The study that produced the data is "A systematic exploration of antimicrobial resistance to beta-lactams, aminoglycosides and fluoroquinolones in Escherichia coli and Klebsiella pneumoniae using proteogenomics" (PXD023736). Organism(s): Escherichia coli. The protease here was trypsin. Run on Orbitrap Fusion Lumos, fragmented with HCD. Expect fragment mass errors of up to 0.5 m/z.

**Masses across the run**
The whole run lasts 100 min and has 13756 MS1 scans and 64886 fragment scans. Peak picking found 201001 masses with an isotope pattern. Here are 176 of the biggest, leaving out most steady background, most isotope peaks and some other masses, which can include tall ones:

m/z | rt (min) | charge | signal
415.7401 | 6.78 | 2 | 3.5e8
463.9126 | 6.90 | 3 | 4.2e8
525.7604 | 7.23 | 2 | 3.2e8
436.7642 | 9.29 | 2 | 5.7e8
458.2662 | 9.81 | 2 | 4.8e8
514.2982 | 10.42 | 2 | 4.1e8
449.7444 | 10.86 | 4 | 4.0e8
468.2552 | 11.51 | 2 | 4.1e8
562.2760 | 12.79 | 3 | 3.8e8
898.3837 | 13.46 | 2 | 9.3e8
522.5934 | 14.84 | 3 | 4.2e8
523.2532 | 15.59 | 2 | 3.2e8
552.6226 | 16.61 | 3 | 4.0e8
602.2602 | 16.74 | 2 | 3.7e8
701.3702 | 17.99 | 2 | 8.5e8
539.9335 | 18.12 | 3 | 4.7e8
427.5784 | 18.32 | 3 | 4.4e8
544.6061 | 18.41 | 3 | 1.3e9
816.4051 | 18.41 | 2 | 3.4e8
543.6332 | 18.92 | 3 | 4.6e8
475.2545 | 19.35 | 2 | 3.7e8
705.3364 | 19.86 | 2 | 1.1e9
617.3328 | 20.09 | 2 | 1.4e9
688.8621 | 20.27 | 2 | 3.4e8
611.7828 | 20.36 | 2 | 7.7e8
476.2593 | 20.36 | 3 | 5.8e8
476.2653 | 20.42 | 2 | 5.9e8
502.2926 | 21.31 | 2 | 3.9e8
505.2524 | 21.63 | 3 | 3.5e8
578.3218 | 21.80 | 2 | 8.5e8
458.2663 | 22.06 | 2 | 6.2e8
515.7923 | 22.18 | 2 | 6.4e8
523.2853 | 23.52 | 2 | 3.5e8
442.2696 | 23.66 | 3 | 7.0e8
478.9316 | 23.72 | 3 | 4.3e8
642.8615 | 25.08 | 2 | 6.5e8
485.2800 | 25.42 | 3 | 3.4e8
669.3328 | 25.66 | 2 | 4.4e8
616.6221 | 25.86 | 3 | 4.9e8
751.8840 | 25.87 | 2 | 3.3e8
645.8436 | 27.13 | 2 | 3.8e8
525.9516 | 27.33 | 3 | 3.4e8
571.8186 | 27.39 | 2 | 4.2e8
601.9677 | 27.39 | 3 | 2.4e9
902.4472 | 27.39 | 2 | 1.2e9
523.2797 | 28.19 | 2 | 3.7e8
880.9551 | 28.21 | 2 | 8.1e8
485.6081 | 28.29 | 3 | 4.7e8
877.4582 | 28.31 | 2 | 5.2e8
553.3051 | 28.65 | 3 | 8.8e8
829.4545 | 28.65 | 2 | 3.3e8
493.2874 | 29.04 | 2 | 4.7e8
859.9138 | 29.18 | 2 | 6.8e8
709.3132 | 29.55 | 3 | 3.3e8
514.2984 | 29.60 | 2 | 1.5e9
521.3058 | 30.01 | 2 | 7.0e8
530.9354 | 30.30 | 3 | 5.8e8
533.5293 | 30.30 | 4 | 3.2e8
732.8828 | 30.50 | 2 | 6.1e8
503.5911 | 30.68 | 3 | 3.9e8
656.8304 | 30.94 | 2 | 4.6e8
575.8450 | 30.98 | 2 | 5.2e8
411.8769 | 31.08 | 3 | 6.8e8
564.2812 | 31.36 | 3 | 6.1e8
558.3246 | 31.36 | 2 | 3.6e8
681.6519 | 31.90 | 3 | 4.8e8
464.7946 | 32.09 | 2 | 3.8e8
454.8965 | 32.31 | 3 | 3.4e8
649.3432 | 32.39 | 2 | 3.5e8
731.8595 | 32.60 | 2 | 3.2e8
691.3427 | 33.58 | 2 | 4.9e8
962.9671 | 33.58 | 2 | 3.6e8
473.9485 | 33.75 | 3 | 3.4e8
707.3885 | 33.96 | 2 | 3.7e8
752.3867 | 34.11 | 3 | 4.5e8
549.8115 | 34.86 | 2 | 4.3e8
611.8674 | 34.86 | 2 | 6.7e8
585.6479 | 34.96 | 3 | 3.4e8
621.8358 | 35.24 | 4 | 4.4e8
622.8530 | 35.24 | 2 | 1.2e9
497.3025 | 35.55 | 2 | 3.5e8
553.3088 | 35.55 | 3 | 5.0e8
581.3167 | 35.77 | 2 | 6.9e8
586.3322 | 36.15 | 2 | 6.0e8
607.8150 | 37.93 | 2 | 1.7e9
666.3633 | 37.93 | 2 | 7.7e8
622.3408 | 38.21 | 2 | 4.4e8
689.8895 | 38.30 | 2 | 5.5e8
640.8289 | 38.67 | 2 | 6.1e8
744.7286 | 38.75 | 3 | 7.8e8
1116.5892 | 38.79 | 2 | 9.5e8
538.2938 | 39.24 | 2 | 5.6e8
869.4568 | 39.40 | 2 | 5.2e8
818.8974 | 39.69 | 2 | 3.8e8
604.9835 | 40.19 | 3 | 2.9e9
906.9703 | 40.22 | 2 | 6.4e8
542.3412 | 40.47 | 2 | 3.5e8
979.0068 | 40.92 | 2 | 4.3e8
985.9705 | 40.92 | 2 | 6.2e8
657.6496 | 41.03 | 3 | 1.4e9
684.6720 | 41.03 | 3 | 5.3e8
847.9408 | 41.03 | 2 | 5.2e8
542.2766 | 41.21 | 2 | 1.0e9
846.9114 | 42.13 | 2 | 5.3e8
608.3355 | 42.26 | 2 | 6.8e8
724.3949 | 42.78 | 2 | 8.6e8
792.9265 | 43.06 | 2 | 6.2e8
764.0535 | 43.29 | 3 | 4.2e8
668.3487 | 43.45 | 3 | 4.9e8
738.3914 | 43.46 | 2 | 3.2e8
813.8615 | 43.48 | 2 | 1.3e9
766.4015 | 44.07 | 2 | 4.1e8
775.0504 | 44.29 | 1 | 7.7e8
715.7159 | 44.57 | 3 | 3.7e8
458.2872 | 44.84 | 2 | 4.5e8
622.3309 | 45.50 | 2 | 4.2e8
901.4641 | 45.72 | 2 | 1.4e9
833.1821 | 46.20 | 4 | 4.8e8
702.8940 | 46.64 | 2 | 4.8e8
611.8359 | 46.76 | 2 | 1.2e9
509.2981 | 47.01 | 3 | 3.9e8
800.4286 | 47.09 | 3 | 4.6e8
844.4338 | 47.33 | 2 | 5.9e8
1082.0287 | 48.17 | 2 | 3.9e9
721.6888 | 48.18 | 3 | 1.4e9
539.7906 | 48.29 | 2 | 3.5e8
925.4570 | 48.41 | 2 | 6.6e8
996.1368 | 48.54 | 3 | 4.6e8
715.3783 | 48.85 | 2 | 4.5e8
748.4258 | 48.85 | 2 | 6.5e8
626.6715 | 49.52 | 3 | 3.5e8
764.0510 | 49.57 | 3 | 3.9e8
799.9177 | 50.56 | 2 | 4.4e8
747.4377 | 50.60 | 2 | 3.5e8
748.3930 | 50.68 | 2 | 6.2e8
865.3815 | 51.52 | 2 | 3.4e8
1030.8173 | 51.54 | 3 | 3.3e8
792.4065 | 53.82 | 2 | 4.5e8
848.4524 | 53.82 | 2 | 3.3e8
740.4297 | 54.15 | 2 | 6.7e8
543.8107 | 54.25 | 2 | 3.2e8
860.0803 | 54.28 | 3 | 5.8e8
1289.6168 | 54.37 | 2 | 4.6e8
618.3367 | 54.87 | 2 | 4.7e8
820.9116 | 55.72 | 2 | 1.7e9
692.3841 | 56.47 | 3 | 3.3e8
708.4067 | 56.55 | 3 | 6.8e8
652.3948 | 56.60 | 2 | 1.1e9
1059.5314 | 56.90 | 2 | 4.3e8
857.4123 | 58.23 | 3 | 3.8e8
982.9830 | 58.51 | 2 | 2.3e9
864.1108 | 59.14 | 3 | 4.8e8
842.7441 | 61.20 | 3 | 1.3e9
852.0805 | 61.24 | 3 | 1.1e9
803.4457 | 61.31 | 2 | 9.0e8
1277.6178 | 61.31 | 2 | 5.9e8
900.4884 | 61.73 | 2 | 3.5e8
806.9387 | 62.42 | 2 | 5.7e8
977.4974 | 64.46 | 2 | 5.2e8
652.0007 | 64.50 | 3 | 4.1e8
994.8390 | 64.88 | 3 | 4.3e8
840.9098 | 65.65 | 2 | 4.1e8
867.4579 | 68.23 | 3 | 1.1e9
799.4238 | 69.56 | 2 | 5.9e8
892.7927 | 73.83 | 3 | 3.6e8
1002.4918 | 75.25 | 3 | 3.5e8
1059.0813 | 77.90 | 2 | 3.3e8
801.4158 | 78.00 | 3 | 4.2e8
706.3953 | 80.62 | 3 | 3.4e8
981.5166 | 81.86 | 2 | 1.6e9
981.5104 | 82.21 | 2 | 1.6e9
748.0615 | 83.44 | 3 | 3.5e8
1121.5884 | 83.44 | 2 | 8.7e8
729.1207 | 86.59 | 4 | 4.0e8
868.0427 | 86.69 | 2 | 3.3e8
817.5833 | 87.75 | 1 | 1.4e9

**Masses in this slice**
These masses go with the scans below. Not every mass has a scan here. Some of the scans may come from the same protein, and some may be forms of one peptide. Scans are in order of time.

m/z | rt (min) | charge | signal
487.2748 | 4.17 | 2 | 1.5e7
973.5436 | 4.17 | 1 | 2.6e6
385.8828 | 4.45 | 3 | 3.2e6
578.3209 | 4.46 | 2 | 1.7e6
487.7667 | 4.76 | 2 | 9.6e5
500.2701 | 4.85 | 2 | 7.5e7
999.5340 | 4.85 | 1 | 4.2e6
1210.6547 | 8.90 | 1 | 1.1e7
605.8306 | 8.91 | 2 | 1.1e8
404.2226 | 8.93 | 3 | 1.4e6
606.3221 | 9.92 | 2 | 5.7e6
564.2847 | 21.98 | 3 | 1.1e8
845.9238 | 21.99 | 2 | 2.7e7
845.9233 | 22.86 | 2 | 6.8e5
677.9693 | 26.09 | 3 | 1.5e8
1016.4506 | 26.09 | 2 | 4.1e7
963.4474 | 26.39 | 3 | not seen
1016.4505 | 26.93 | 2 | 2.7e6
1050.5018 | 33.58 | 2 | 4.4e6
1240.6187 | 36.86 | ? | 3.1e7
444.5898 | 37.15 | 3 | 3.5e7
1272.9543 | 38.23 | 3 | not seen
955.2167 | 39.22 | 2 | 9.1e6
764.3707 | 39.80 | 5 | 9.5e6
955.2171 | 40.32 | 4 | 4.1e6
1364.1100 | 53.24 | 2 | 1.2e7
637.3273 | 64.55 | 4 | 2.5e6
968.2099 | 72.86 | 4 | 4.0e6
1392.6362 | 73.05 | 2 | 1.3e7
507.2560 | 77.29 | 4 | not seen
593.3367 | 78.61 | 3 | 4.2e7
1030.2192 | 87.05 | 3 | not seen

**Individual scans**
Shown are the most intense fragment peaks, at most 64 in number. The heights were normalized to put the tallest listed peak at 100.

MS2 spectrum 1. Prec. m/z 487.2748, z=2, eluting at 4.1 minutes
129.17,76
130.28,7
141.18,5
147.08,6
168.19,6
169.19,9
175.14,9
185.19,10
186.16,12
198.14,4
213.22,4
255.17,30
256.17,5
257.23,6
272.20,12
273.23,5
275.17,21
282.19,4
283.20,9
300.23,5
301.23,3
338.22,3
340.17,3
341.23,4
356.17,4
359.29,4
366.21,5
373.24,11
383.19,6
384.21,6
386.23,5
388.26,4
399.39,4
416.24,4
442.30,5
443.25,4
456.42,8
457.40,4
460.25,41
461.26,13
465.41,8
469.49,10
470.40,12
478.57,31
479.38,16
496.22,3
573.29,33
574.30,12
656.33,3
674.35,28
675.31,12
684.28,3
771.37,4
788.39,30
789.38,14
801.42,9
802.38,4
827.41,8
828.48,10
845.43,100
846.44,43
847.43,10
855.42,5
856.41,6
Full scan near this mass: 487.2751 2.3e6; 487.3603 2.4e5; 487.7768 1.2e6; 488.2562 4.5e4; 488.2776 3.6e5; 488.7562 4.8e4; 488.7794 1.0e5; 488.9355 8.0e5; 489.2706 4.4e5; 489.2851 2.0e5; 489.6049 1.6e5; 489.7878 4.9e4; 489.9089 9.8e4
First choice: KGNTISTPR, probability 99%
Annotated peaks:
mz,ion
168.19,b2-H2O
169.19,b2-NH3
175.14,y1
186.16,b2
255.17,y2-NH3
272.20,y2 or a3
282.19,b3-H2O
283.20,b3-NH3
300.23,b3
356.17,y3-NH3
373.24,y3
383.19,b4-H2O
442.30,y4-H2O
460.25,y4
461.26,y4 13C
478.57,precursor-H2O 2+
496.22,b5-H2O
573.29,y5
574.30,y5 13C
656.33,y6-H2O
674.35,y6
675.31,y6 13C
684.28,b7-H2O
788.39,y7
789.38,y7 13C
827.41,y8-H2O
828.48,y8-NH3
845.43,y8
846.44,y8 13C

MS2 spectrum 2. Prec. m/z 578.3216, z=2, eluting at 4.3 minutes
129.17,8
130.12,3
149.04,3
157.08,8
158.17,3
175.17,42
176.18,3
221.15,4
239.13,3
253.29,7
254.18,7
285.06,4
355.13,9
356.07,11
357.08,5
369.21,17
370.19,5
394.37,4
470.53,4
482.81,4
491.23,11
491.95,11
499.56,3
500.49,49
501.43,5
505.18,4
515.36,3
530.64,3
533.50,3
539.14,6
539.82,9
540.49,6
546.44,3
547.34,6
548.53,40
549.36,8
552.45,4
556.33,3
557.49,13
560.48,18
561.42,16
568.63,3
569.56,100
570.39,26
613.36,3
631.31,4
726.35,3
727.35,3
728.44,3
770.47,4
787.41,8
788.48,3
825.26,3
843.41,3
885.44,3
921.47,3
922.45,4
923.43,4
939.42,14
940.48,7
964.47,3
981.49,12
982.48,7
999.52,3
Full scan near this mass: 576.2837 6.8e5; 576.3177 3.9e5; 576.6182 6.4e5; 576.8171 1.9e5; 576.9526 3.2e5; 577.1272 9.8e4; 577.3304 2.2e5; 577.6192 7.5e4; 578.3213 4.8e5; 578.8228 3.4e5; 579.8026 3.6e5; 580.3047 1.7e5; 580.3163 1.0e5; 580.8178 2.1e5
First choice: RPDGSVNVRR, probability 95%
Annotated peaks:
mz,ion
129.17,a1
157.08,y1-H2O
175.17,y1
254.18,b2
369.21,b3
370.19,b3 13C
491.23,b9 2+ or y9-H2O 2+
500.49,y9 2+
569.56,precursor-H2O 2+
726.35,b7
770.47,y7-NH3
787.41,y7
788.48,y7 13C
885.44,y8-NH3
964.47,b9-NH3
981.49,b9
999.52,y9

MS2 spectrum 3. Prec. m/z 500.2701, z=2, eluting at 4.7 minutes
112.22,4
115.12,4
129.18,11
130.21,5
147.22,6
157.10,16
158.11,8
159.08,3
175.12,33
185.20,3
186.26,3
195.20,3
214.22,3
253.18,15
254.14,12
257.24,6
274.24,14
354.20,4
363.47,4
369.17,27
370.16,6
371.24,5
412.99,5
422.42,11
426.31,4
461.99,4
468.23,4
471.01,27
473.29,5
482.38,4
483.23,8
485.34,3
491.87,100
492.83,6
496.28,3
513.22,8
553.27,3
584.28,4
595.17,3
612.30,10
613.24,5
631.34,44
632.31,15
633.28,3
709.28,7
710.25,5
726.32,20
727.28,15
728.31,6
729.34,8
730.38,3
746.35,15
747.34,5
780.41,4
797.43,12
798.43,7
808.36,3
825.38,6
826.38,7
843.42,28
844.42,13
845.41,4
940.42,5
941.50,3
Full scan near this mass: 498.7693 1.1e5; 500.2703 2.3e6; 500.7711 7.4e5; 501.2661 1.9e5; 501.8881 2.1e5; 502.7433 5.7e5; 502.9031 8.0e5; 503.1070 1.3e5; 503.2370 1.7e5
Compared with scan 2, the neutral mass is about 156.10 Da lighter. Shared peaks include that scan's b2, b3, b7 and y1. Shifted by that mass, divided by the ion's charge: that scan's y7 to 631.34 (y6 here), y9 to 843.42 (y8 here), y9 2+ to 422.42 (y8 2+ here).
First choice: RPDGSVNVR, probability 99%
Annotated peaks:
mz,ion
129.18,a1
157.10,y1-H2O
175.12,y1
254.14,b2
274.24,y2
369.17,b3
422.42,y8 2+
426.31,b4
496.28,b5-NH3
513.22,b5
584.28,a6
612.30,b6
631.34,y6
632.31,y6 13C
709.28,b7-NH3
726.32,b7
729.34,y7-NH3
730.38,y7-NH3 13C
746.35,y7
747.34,y7 13C
797.43,a8
808.36,b8-NH3
826.38,y8-NH3
843.42,y8
844.42,y8 13C

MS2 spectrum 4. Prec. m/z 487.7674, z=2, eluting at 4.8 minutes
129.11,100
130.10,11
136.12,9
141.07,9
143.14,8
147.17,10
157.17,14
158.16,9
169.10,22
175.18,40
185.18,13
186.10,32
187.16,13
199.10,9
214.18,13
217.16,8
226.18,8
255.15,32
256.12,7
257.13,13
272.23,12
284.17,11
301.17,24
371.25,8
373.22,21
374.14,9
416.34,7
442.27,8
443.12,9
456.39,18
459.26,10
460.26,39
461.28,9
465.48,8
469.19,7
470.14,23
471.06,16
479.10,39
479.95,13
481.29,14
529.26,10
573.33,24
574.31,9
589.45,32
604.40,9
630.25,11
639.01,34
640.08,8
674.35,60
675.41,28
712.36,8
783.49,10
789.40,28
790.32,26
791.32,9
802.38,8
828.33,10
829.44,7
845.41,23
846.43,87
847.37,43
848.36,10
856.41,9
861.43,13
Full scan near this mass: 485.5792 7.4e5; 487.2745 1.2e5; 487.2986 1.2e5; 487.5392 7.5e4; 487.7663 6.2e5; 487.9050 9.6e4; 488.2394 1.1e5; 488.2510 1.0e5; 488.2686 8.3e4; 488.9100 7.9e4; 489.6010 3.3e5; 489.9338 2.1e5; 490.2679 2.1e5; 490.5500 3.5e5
Compared with scan 1, this peptide measures about 0.99 Da heavier. Recurring here: that scan's b2, y1, y3, y4, y5 and y6.
First choice: KGN[Deamidated]TISTPR, probability 99%
Annotated peaks:
mz,ion
169.10,b2-NH3
175.18,y1
186.10,b2
255.15,y2-NH3
272.23,y2
284.17,b3-NH3
301.17,b3
373.22,y3
442.27,y4-H2O
460.26,y4
461.28,y4 13C
479.10,precursor-H2O 2+
573.33,y5
574.31,y5 13C
674.35,y6
675.41,y6 13C
789.40,y7
846.43,y8
847.37,y8 13C

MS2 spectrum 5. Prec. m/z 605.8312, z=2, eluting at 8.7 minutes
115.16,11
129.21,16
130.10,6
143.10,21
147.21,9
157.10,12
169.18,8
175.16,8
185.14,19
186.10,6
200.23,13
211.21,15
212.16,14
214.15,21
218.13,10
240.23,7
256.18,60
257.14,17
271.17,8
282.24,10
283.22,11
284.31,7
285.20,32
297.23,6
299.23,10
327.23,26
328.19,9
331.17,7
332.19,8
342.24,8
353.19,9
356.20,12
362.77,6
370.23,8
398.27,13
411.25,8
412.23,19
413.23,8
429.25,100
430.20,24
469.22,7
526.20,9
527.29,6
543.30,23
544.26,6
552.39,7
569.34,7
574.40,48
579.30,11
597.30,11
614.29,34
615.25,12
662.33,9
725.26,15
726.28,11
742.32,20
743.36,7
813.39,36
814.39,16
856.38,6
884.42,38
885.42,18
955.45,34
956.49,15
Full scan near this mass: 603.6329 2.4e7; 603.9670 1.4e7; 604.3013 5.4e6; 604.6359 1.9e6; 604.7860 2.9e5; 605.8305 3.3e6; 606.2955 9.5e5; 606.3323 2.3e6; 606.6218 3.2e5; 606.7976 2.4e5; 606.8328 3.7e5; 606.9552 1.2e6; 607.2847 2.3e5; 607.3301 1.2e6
First choice: AAIAAAQANPNAK, probability 99%
Annotated peaks:
mz,ion
115.16,a2
143.10,b2
147.21,y1
200.23,y2-H2O
218.13,y2
256.18,b3
299.23,a4
327.23,b4
332.19,y3
370.23,a5
398.27,b5
411.25,y4-H2O
412.23,y4-NH3
429.25,y4
430.20,y4 13C
469.22,b6
543.30,y5
544.26,y5 13C
569.34,a7
579.30,b7-H2O
614.29,y6
615.25,y6 13C
742.32,y7
743.36,y7 13C
813.39,y8
814.39,y8 13C
884.42,y9
885.42,y9 13C
955.45,y10
956.49,y10 13C

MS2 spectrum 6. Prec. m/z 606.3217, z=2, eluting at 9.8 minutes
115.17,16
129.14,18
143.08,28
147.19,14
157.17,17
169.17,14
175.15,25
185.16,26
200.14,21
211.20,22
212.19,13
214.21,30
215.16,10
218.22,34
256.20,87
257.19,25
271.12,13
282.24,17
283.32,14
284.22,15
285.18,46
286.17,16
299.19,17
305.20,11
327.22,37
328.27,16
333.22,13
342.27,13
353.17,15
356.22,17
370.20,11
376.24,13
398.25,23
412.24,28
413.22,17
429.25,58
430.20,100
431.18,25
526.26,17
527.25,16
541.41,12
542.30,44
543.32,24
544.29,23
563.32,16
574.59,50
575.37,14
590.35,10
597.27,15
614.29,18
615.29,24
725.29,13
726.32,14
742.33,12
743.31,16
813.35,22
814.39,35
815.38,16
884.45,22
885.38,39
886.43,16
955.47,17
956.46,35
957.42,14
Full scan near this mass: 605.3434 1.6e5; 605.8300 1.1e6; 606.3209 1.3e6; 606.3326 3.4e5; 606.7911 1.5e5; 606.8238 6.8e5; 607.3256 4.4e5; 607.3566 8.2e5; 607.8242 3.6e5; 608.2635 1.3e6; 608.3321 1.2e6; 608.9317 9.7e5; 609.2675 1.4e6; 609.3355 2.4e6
Compared with scan 5, the neutral mass is about 0.98 Da heavier. Shared peaks include scan 5's b2, b3, b4, b5, y1 and y2.
First choice: AAIAAAQANPN[Deamidated]AK, probability 65% or AAIAAAQAN[Deamidated]PNAK, probability 25%
Annotated peaks (first sequence):
mz,ion
115.17,a2
129.14,y1-H2O
143.08,b2
147.19,y1
200.14,y2-H2O
218.22,y2
256.20,b3
299.19,a4
327.22,b4
333.22,y3
370.20,a5
398.25,b5
412.24,y4-H2O
430.20,y4
431.18,y4 13C
526.26,y5-H2O
544.29,y5
615.29,y6
726.32,y7-NH3
743.31,y7
814.39,y8
815.38,y8 13C
885.38,y9
886.43,y9 13C
956.46,y10
957.42,y10 13C

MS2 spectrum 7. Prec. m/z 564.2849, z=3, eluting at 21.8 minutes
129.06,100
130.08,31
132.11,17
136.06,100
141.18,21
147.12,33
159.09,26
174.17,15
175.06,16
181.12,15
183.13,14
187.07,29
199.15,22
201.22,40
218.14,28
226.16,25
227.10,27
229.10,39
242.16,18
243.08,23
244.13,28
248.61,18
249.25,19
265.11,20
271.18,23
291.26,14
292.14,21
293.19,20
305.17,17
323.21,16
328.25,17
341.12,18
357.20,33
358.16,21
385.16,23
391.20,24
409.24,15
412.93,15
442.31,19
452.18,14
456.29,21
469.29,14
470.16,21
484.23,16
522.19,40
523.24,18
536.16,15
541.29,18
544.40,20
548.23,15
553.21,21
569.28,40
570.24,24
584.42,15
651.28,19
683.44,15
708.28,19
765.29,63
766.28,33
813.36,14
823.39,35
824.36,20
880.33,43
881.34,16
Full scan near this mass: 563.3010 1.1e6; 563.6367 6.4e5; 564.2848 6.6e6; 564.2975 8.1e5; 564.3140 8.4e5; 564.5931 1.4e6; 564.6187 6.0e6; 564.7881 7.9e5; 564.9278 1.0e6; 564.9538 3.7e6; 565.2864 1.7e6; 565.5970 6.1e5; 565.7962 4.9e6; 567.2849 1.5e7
First choice: LKDLVNQDGGENW[Trp->Kynurenin]AK, probability 90%
Annotated peaks:
mz,ion
129.06,y1-H2O
147.12,y1
218.14,y2
242.16,b2
357.20,b3
391.20,y3-NH3
442.31,a4
470.16,b4
522.19,y4
523.24,y4 13C
541.29,a5
569.28,b5
651.28,y5
683.44,b6
708.28,y6
765.29,y7
766.28,y7 13C
880.33,y8
881.34,y8 13C

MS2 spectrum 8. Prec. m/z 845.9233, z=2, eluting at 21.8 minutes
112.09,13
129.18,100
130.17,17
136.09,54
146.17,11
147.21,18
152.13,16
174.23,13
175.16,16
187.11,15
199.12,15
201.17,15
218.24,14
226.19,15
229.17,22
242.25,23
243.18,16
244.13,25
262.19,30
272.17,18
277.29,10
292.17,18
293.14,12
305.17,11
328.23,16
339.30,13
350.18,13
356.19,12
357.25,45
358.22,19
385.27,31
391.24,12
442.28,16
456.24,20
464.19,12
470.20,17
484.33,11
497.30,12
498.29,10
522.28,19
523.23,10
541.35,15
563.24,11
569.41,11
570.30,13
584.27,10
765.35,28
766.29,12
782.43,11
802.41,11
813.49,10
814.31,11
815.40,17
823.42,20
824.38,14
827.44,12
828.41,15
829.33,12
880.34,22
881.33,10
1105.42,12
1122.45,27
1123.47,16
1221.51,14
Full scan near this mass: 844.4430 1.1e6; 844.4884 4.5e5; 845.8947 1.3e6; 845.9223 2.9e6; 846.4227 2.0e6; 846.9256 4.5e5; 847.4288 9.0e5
Same neutral mass as scan 7, at another charge and at about the same time. Shared peaks include that scan's b3, b4, b5, y1, y2, y4, y7 and y8.
First choice: LKDLVNQDGGENW[Trp->Kynurenin]AK, probability 90%
Annotated peaks:
mz,ion
129.18,y1-H2O
147.21,y1
201.17,y2-NH3
218.24,y2
242.25,b2
339.30,b3-H2O
357.25,b3
391.24,y3-NH3
442.28,a4
470.20,b4
522.28,y4
541.35,a5
569.41,b5
765.35,y7
766.29,y7 13C
880.34,y8
881.33,y8 13C
1105.42,y10-NH3
1122.45,y10
1123.47,y10 13C
1221.51,y11

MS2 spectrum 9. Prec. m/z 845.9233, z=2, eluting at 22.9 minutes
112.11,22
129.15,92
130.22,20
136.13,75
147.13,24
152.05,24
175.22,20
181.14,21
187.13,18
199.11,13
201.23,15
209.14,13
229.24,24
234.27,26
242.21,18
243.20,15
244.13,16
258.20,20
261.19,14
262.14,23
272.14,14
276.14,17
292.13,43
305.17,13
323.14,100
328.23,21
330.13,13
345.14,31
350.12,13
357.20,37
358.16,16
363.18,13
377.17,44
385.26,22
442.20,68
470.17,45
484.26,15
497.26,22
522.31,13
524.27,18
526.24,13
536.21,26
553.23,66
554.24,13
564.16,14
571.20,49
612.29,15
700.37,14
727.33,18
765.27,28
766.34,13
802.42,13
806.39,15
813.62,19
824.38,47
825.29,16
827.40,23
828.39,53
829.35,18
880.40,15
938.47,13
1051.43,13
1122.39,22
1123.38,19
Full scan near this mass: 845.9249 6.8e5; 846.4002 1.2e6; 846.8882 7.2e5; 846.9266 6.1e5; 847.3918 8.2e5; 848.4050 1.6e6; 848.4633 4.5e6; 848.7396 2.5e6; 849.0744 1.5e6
First choice: LKDLVNQDGGENW[Trp->Kynurenin]AK, probability 40% or anything else, probability 60%
Annotated peaks:
mz,ion
147.13,y1
242.21,b2
357.20,b3
442.20,a4
470.17,b4
522.31,y4
765.27,y7
766.34,y7 13C
880.40,y8
1122.39,y10
1123.38,y10 13C

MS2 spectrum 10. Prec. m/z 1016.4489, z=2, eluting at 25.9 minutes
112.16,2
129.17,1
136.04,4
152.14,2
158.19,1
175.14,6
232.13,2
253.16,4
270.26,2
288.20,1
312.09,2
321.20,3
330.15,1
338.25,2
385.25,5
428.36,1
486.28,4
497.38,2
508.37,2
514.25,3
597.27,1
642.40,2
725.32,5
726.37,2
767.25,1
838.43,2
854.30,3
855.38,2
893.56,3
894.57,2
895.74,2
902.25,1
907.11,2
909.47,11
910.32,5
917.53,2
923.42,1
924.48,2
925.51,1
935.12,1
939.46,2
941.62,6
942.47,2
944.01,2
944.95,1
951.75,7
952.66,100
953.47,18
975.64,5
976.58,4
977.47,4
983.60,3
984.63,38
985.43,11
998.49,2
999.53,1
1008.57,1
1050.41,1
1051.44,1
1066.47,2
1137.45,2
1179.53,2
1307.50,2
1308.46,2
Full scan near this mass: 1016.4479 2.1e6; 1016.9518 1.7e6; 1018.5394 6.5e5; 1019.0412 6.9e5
First choice: IRDEM[Oxidation]GLAM[Oxidation]EEGC[Carbamidomethyl]GIYR, probability 90%
Annotated peaks:
mz,ion
136.04,Imm-Y
175.14,y1
253.16,b2-NH3
321.20,y2-NH3
385.25,b3
486.28,a4
508.37,y4
514.25,b4
725.32,y6
726.37,y6 13C
854.30,y7
855.38,y7 13C
1307.50,b11
1308.46,b11 13C

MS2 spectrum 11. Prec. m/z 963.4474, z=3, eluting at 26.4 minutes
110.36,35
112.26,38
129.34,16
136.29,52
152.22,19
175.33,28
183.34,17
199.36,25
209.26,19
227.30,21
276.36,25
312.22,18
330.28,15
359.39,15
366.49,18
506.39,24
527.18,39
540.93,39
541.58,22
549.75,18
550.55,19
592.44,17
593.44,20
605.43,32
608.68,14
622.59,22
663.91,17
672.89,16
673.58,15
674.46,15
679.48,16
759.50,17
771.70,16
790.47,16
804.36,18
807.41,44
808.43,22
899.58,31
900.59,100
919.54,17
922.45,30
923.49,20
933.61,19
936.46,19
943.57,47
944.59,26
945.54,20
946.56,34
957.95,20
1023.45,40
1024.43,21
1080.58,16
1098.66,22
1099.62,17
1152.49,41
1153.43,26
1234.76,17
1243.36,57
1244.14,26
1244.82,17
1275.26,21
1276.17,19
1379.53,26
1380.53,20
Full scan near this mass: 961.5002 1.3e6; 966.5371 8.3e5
First choice: EPIPVRPTAHYTM[Oxidation]GGIETDQNC[Carbamidomethyl]ETR, probability 99%
Annotated peaks:
mz,ion
110.36,Imm-H
136.29,Imm-Y
227.30,b2
276.36,y2
312.22,a3
672.89,b12-H2O 2+
674.46,b6-H2O
679.48,y5
807.41,y6
808.43,y6 13C
922.45,y7
923.49,y7 13C
933.61,b17 2+ or a9
943.57,b9-H2O
1023.45,y8
1024.43,y8 13C
1080.58,b10-H2O
1098.66,b10
1099.62,b10 13C
1152.49,y9
1153.43,y9 13C
1275.26,y22 2+

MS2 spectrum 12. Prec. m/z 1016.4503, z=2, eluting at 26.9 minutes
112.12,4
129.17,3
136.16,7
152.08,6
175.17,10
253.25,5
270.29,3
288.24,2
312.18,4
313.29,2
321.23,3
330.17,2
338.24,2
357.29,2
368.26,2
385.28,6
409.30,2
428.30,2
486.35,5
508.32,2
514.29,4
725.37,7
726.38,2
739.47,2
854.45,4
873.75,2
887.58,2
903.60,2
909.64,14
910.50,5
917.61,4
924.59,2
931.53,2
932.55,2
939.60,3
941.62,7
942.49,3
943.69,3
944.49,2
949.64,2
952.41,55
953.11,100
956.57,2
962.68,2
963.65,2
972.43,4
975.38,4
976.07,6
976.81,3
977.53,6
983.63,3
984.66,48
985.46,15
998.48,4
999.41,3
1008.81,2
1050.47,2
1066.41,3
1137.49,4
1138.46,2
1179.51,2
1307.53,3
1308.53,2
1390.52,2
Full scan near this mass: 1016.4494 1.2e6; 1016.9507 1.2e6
Same precursor as scan 10. Shared peaks include scan 10's b3, b4, b11, y1, y4, y6 and y7.
First choice: IRDEM[Oxidation]GLAM[Oxidation]EEGC[Carbamidomethyl]GIYR, probability 90%
Annotated peaks:
mz,ion
136.16,Imm-Y
175.17,y1
253.25,b2-NH3
270.29,b2
321.23,y2-NH3
338.24,y2
357.29,a3
368.26,b3-NH3
385.28,b3
486.35,a4
508.32,y4
514.29,b4
725.37,y6
726.38,y6 13C
854.45,y7
1307.53,b11
1308.53,b11 13C

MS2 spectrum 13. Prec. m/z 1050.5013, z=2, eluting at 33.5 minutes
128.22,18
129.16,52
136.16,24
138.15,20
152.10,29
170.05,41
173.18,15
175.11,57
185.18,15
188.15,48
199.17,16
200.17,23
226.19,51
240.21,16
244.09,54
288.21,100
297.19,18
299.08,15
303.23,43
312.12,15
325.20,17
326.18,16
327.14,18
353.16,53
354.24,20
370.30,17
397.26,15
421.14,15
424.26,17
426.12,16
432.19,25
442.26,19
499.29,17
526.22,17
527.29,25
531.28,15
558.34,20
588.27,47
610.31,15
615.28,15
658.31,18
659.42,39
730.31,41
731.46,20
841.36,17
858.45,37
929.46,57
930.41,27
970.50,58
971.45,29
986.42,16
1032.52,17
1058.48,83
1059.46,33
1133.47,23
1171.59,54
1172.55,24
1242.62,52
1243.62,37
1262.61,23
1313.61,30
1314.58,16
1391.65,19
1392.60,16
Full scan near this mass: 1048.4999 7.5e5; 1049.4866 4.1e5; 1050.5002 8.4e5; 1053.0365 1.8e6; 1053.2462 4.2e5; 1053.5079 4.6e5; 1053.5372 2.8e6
First choice: AATAGN[Deamidated]GNEAAIEAQAAGVEQR, probability 80% or AATAGNGN[Deamidated]EAAIEAQAAGVEQR, probability 15%
Annotated peaks (first sequence):
mz,ion
175.11,y1
226.19,b3-H2O
244.09,b3
297.19,b4-H2O
303.23,y2
432.19,y3
526.22,b7-H2O
527.29,b7-NH3
531.28,y4
588.27,y5
658.31,b8
659.42,y6
730.31,y7
731.46,y7 13C
841.36,b10-NH3 or y8-NH3
858.45,y8
929.46,y9
930.41,y9 13C
1058.48,y10
1059.46,y10 13C
1171.59,y11
1172.55,y11 13C
1242.62,y12
1243.62,y12 13C
1313.61,y13
1314.58,y13 13C

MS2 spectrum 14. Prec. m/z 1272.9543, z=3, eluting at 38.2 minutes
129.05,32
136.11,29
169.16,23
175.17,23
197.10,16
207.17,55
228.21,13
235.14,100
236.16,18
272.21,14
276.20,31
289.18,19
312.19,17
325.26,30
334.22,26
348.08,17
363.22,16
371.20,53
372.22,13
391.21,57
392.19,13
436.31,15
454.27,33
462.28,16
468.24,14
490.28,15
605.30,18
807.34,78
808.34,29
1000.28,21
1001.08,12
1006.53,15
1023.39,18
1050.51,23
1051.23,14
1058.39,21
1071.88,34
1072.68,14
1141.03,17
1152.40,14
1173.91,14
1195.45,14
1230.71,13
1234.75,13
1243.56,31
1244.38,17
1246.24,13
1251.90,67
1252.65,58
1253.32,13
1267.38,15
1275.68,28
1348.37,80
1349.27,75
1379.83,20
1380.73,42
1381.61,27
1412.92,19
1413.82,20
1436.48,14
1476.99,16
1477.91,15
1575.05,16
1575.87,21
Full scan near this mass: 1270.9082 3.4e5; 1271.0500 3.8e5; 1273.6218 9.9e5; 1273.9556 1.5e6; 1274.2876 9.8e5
Relative to scan 11, this peptide measures about 928.52 Da heavier. The peaks in common include that scan's y2, y6, y8 and y9.
First choice: AYVGVDPVKEPIPVRPTAHYTM[Oxidation]GGIETDQNC[Carbamidomethyl]ETR, probability 90%
Annotated peaks:
mz,ion
136.11,Imm-Y
175.17,y1
207.17,a2
235.14,b2
276.20,y2
334.22,b3
363.22,a4
391.21,b4
392.19,b4 13C
490.28,b5
605.30,b6
807.34,y6
808.34,y6 13C
1000.28,y17 2+ or y26-H2O 3+
1006.53,y26 3+ or y8-NH3
1023.39,y8
1050.51,y18 2+
1071.88,y28 3+
1152.40,y9

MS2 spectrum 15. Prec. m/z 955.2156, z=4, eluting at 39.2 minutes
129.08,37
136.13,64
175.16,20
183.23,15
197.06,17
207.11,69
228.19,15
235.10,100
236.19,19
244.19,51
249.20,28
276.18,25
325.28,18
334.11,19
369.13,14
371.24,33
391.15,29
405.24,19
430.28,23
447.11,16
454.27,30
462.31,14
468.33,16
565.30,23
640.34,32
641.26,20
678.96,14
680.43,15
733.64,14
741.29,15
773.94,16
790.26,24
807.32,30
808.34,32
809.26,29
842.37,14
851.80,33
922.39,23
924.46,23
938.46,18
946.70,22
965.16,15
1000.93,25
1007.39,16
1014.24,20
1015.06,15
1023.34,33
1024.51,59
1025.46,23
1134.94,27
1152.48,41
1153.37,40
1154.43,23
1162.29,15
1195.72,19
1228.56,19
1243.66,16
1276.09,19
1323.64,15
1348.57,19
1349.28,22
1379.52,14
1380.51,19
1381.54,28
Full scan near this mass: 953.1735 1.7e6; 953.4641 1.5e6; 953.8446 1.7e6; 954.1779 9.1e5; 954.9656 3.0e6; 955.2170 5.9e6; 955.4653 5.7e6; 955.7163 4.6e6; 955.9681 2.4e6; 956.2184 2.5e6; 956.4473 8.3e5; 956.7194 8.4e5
First choice: AYVGVDPVKEPIPVRPTAHYTM[Oxidation]GGIETDQNC[Carbamidomethyl]ETR as its M+1 isotope, probability 80% or anything else, probability 20%
Annotated peaks:
mz,ion
136.13,Imm-Y
175.16,y1
207.11,a2
235.10,b2
276.18,y2
334.11,b3
391.15,b4
405.24,y3
462.31,a5
565.30,y4
790.26,y6-NH3
807.32,y6
851.80,b24 3+
922.39,y7
1014.24,b19 2+
1023.34,y8
1152.48,y9
1379.52,y12
1380.51,y24 2+

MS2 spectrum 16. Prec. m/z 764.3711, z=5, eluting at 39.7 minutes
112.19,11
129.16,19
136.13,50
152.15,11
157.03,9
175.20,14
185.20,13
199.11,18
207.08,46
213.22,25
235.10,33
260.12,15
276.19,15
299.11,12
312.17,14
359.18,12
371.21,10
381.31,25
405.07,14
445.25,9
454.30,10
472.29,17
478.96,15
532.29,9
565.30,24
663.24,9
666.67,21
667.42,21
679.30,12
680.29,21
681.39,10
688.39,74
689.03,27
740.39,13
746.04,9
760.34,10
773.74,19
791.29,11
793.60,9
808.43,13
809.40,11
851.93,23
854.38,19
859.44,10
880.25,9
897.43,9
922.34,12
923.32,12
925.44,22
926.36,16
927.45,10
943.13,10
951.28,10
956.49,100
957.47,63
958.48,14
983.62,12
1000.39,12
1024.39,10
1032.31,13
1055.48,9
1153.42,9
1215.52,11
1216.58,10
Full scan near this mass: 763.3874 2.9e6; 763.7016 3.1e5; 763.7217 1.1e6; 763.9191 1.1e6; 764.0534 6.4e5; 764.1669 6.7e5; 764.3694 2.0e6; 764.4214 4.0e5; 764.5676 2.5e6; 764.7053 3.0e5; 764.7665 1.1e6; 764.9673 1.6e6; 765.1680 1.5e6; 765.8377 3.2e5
Against scan 14, this peptide measures about 0.98 Da heavier. Shared peaks include scan 14's b2, y1 and y2.
First choice: AYVGVDPVKEPIPVRPTAHYTM[Oxidation]GGIETDQN[Deamidated]C[Carbamidomethyl]ETR, probability 75% or AYVGVDPVKEPIPVRPTAHYTM[Oxidation]GGIETDQ[Deamidated]NC[Carbamidomethyl]ETR, probability 15%
Annotated peaks (first sequence):
mz,ion
136.13,Imm-Y
175.20,y1
207.08,a2
235.10,b2
276.19,y2
405.07,y3 or y6 2+
472.29,b5-H2O
565.30,y4
663.24,y5-NH3
680.29,y5
681.39,y5 13C
791.29,y6-NH3
808.43,y6
859.44,b16 2+
923.32,y7
1000.39,y17 2+
1024.39,y8
1153.42,y9
1215.52,b33 3+

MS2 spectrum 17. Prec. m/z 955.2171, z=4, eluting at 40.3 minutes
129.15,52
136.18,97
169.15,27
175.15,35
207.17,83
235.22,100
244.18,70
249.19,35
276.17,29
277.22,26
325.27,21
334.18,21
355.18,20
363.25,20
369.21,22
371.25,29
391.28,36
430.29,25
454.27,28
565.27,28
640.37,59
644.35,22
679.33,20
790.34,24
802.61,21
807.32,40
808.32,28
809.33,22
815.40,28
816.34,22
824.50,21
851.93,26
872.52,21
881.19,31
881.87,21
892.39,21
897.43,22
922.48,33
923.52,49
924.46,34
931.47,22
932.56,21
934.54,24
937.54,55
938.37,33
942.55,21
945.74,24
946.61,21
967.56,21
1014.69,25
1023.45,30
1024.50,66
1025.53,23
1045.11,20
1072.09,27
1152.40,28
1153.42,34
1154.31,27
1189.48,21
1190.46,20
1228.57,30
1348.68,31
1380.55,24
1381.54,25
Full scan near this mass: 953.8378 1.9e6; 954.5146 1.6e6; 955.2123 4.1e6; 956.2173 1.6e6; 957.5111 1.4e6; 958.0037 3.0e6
First choice: AYVGVDPVKEPIPVRPTAHYTM[Oxidation]GGIETDQNC[Carbamidomethyl]ETR as its M+1 isotope, probability 85% or anything else, probability 15%
Annotated peaks:
mz,ion
136.18,Imm-Y
175.15,y1
207.17,a2
235.22,b2
276.17,y2
334.18,b3
363.25,a4
391.28,b4
565.27,y4
679.33,y5
790.34,y6-NH3
807.32,y6
922.48,y7
945.74,b18 2+
1023.45,y8
1152.40,y9
1380.55,y24 2+

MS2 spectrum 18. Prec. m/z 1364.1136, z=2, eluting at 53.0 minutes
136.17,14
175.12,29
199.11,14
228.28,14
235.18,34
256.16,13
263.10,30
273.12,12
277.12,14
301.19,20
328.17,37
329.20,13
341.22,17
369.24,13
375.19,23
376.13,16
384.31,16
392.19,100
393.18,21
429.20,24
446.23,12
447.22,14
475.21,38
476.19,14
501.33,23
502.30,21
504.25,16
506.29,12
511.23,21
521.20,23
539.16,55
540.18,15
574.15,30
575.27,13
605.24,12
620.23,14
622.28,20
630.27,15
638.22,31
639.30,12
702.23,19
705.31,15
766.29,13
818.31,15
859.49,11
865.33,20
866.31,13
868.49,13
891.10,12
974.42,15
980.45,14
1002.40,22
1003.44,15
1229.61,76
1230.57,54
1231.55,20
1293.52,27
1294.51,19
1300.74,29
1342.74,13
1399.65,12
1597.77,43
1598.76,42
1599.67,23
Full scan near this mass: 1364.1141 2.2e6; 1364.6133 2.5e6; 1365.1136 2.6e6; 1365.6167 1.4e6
First choice: DM[Oxidation]EFVQYHPTGLPGSGILM[Oxidation]TEGC[Carbamidomethyl]R, probability 90%
Annotated peaks:
mz,ion
136.17,Imm-Y
175.12,y1
235.18,a2
263.10,b2
392.19,y3
393.18,y3 13C
504.25,y4-NH3
511.23,a4
521.20,y4 or b4-H2O
539.16,b4
540.18,b4 13C
605.24,y5-NH3
620.23,b5-H2O
622.28,y5
638.22,b5
639.30,b5 13C
766.29,b6
865.33,y7-NH3
866.31,y7-NH3 13C
891.10,y17-H2O 2+
1293.52,y12 or a11

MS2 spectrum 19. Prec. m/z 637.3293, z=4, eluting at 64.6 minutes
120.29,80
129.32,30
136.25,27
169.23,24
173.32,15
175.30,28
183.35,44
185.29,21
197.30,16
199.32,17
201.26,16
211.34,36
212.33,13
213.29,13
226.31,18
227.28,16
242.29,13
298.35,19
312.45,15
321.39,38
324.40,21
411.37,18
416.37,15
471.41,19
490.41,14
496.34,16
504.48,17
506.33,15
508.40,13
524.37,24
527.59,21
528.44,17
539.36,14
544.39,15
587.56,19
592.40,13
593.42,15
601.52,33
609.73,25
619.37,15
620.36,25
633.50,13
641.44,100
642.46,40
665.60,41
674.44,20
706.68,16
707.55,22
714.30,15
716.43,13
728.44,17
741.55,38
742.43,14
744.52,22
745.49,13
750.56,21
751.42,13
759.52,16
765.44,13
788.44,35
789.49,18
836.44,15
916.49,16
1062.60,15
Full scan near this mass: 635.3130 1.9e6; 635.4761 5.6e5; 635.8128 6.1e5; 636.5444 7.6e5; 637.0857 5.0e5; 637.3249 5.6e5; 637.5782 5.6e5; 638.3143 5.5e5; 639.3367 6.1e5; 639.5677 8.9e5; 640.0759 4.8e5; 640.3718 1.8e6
First choice: TGFHM[Oxidation]LHTLFQTSLQFPQIQR, probability 99%
Annotated peaks:
mz,ion
120.29,Imm-F
175.30,y1
321.39,y5 2+
416.37,y3
471.41,b8 2+
544.39,y4
592.40,b10-H2O 2+
601.52,b10 2+
641.44,y5
642.46,y5 13C
665.60,b11 2+
750.56,b13-H2O 2+
759.52,b13 2+
788.44,y6
789.49,y6 13C
916.49,y7

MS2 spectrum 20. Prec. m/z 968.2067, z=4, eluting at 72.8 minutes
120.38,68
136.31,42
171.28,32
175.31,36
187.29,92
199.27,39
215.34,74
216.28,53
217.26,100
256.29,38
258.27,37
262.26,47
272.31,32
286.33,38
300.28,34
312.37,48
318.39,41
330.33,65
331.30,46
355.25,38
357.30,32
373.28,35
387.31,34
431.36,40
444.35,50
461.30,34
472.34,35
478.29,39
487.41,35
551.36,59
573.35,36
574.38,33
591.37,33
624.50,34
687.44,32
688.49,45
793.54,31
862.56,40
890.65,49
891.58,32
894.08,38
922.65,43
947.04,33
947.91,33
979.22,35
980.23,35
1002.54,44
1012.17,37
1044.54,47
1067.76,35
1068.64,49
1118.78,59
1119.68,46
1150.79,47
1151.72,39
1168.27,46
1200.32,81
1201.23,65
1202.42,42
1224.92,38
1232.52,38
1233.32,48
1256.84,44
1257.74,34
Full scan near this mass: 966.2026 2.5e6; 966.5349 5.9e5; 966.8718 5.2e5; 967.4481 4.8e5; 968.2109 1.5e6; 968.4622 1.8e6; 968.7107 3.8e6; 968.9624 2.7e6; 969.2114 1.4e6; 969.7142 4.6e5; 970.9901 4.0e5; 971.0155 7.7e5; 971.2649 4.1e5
First choice: ITDTSSVFNTDLLYTIELGHGLNVAEC[Carbamidomethyl]M[Oxidation]AHSAM[Oxidation]AR, probability 90%
Annotated peaks:
mz,ion
120.38,Imm-F
136.31,Imm-Y
175.31,y1
187.29,a2
215.34,b2
330.33,b3
431.36,b4
551.36,y5
688.49,y6
922.65,y17 2+
979.22,y18 2+
1150.79,y21 2+
1232.52,y22 2+

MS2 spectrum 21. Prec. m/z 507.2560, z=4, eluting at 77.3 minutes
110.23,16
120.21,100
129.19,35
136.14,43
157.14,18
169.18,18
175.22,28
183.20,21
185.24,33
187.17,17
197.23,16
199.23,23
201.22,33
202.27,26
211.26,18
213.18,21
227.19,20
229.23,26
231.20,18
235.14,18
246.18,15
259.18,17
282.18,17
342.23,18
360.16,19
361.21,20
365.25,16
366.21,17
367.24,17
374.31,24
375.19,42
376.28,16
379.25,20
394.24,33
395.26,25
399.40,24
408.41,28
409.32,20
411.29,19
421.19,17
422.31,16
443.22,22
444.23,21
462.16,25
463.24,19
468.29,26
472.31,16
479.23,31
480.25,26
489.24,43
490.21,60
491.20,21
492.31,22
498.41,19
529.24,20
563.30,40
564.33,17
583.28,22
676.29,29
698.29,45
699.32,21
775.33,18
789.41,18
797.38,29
First choice: FDEHFVLDILVDDGHVR, probability 99%
Annotated peaks:
mz,ion
110.23,Imm-H
120.21,Imm-F
157.14,y1-H2O
175.22,y1
235.14,a2
394.24,y3-NH3
399.40,y7 2+
411.29,y3
468.29,y4
529.24,b4
583.28,y5
676.29,b5
698.29,y6
699.32,y6 13C
775.33,b6
797.38,y7

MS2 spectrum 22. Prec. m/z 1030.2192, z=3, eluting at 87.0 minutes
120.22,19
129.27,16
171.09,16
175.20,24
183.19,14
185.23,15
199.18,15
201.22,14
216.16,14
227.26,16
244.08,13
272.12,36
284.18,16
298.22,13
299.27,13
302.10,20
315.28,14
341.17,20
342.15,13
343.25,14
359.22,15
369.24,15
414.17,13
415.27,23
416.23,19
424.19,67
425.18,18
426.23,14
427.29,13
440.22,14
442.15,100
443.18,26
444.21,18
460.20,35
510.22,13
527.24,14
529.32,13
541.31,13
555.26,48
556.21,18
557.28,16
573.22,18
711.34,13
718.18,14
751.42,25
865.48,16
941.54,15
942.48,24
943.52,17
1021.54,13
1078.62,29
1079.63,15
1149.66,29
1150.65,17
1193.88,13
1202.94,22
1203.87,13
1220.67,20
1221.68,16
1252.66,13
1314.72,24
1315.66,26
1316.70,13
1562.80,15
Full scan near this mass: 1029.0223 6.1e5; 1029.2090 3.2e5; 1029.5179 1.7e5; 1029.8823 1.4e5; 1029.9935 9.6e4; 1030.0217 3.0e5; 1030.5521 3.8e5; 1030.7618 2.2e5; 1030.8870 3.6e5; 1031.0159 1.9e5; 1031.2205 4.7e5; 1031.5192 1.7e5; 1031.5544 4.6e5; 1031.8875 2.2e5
First choice: no confident match

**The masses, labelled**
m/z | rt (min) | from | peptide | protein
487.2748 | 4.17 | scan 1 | KGNTISTPR | frdA
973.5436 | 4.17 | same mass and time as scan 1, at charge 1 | KGNTISTPR | frdA
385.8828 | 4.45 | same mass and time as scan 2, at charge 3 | RPDGSVNVRR | frdA
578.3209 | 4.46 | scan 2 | RPDGSVNVRR | frdA
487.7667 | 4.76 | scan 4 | KGN[Deamidated]TISTPR | frdA
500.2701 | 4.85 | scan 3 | RPDGSVNVR | frdA
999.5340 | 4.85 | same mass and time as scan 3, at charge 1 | RPDGSVNVR | frdA
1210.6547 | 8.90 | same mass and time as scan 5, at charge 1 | AAIAAAQANPNAK | frdA
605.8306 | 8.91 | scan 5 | AAIAAAQANPNAK | frdA
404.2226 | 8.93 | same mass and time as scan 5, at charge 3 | AAIAAAQANPNAK | frdA
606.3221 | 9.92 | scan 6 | AAIAAAQANPN[Deamidated]AK (site uncertain) | frdA
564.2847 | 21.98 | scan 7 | LKDLVNQDGGENW[Trp->Kynurenin]AK | frdA
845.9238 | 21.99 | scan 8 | LKDLVNQDGGENW[Trp->Kynurenin]AK | frdA
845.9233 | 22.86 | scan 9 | LKDLVNQDGGENW[Trp->Kynurenin]AK (only a guess) | frdA, if the peptide is right
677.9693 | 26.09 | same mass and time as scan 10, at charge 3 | IRDEM[Oxidation]GLAM[Oxidation]EEGC[Carbamidomethyl]GIYR | frdA
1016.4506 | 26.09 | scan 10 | IRDEM[Oxidation]GLAM[Oxidation]EEGC[Carbamidomethyl]GIYR | frdA
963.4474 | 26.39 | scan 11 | EPIPVRPTAHYTM[Oxidation]GGIETDQNC[Carbamidomethyl]ETR | frdA
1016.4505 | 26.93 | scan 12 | IRDEM[Oxidation]GLAM[Oxidation]EEGC[Carbamidomethyl]GIYR | frdA
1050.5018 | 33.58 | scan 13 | AATAGN[Deamidated]GNEAAIEAQAAGVEQR (site uncertain) | frdA
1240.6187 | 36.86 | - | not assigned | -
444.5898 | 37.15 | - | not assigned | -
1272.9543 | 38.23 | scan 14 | AYVGVDPVKEPIPVRPTAHYTM[Oxidation]GGIETDQNC[Carbamidomethyl]ETR | frdA
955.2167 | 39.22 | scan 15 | AYVGVDPVKEPIPVRPTAHYTM[Oxidation]GGIETDQNC[Carbamidomethyl]ETR as its M+1 isotope (uncertain) | frdA, if the peptide is right
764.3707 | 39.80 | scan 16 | AYVGVDPVKEPIPVRPTAHYTM[Oxidation]GGIETDQN[Deamidated]C[Carbamidomethyl]ETR (site uncertain) | frdA
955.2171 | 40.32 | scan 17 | AYVGVDPVKEPIPVRPTAHYTM[Oxidation]GGIETDQNC[Carbamidomethyl]ETR as its M+1 isotope | frdA
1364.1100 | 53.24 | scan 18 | DM[Oxidation]EFVQYHPTGLPGSGILM[Oxidation]TEGC[Carbamidomethyl]R | frdA
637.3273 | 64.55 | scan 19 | TGFHM[Oxidation]LHTLFQTSLQFPQIQR | frdA
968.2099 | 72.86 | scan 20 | ITDTSSVFNTDLLYTIELGHGLNVAEC[Carbamidomethyl]M[Oxidation]AHSAM[Oxidation]AR | frdA
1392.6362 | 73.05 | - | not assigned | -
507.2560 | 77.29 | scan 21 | FDEHFVLDILVDDGHVR | frdA
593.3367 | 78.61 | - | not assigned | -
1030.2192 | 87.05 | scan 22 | not assigned | -

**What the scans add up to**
- Scans 1, 2, 3, 4, 5, 6, 7, 8, 10, 11, 12, 13, 14, 16, 17, 18, 19, 20 and 21: 13 peptides of Fumarate reductase flavoprotein subunit (frdA, P00363). These scans cover residues 20-32, 107-116, 132-169, 226-249, 301-309, 338-371, 415-468 and 492-526 of its 602 residues. Scans 9 and 15 may belong here too.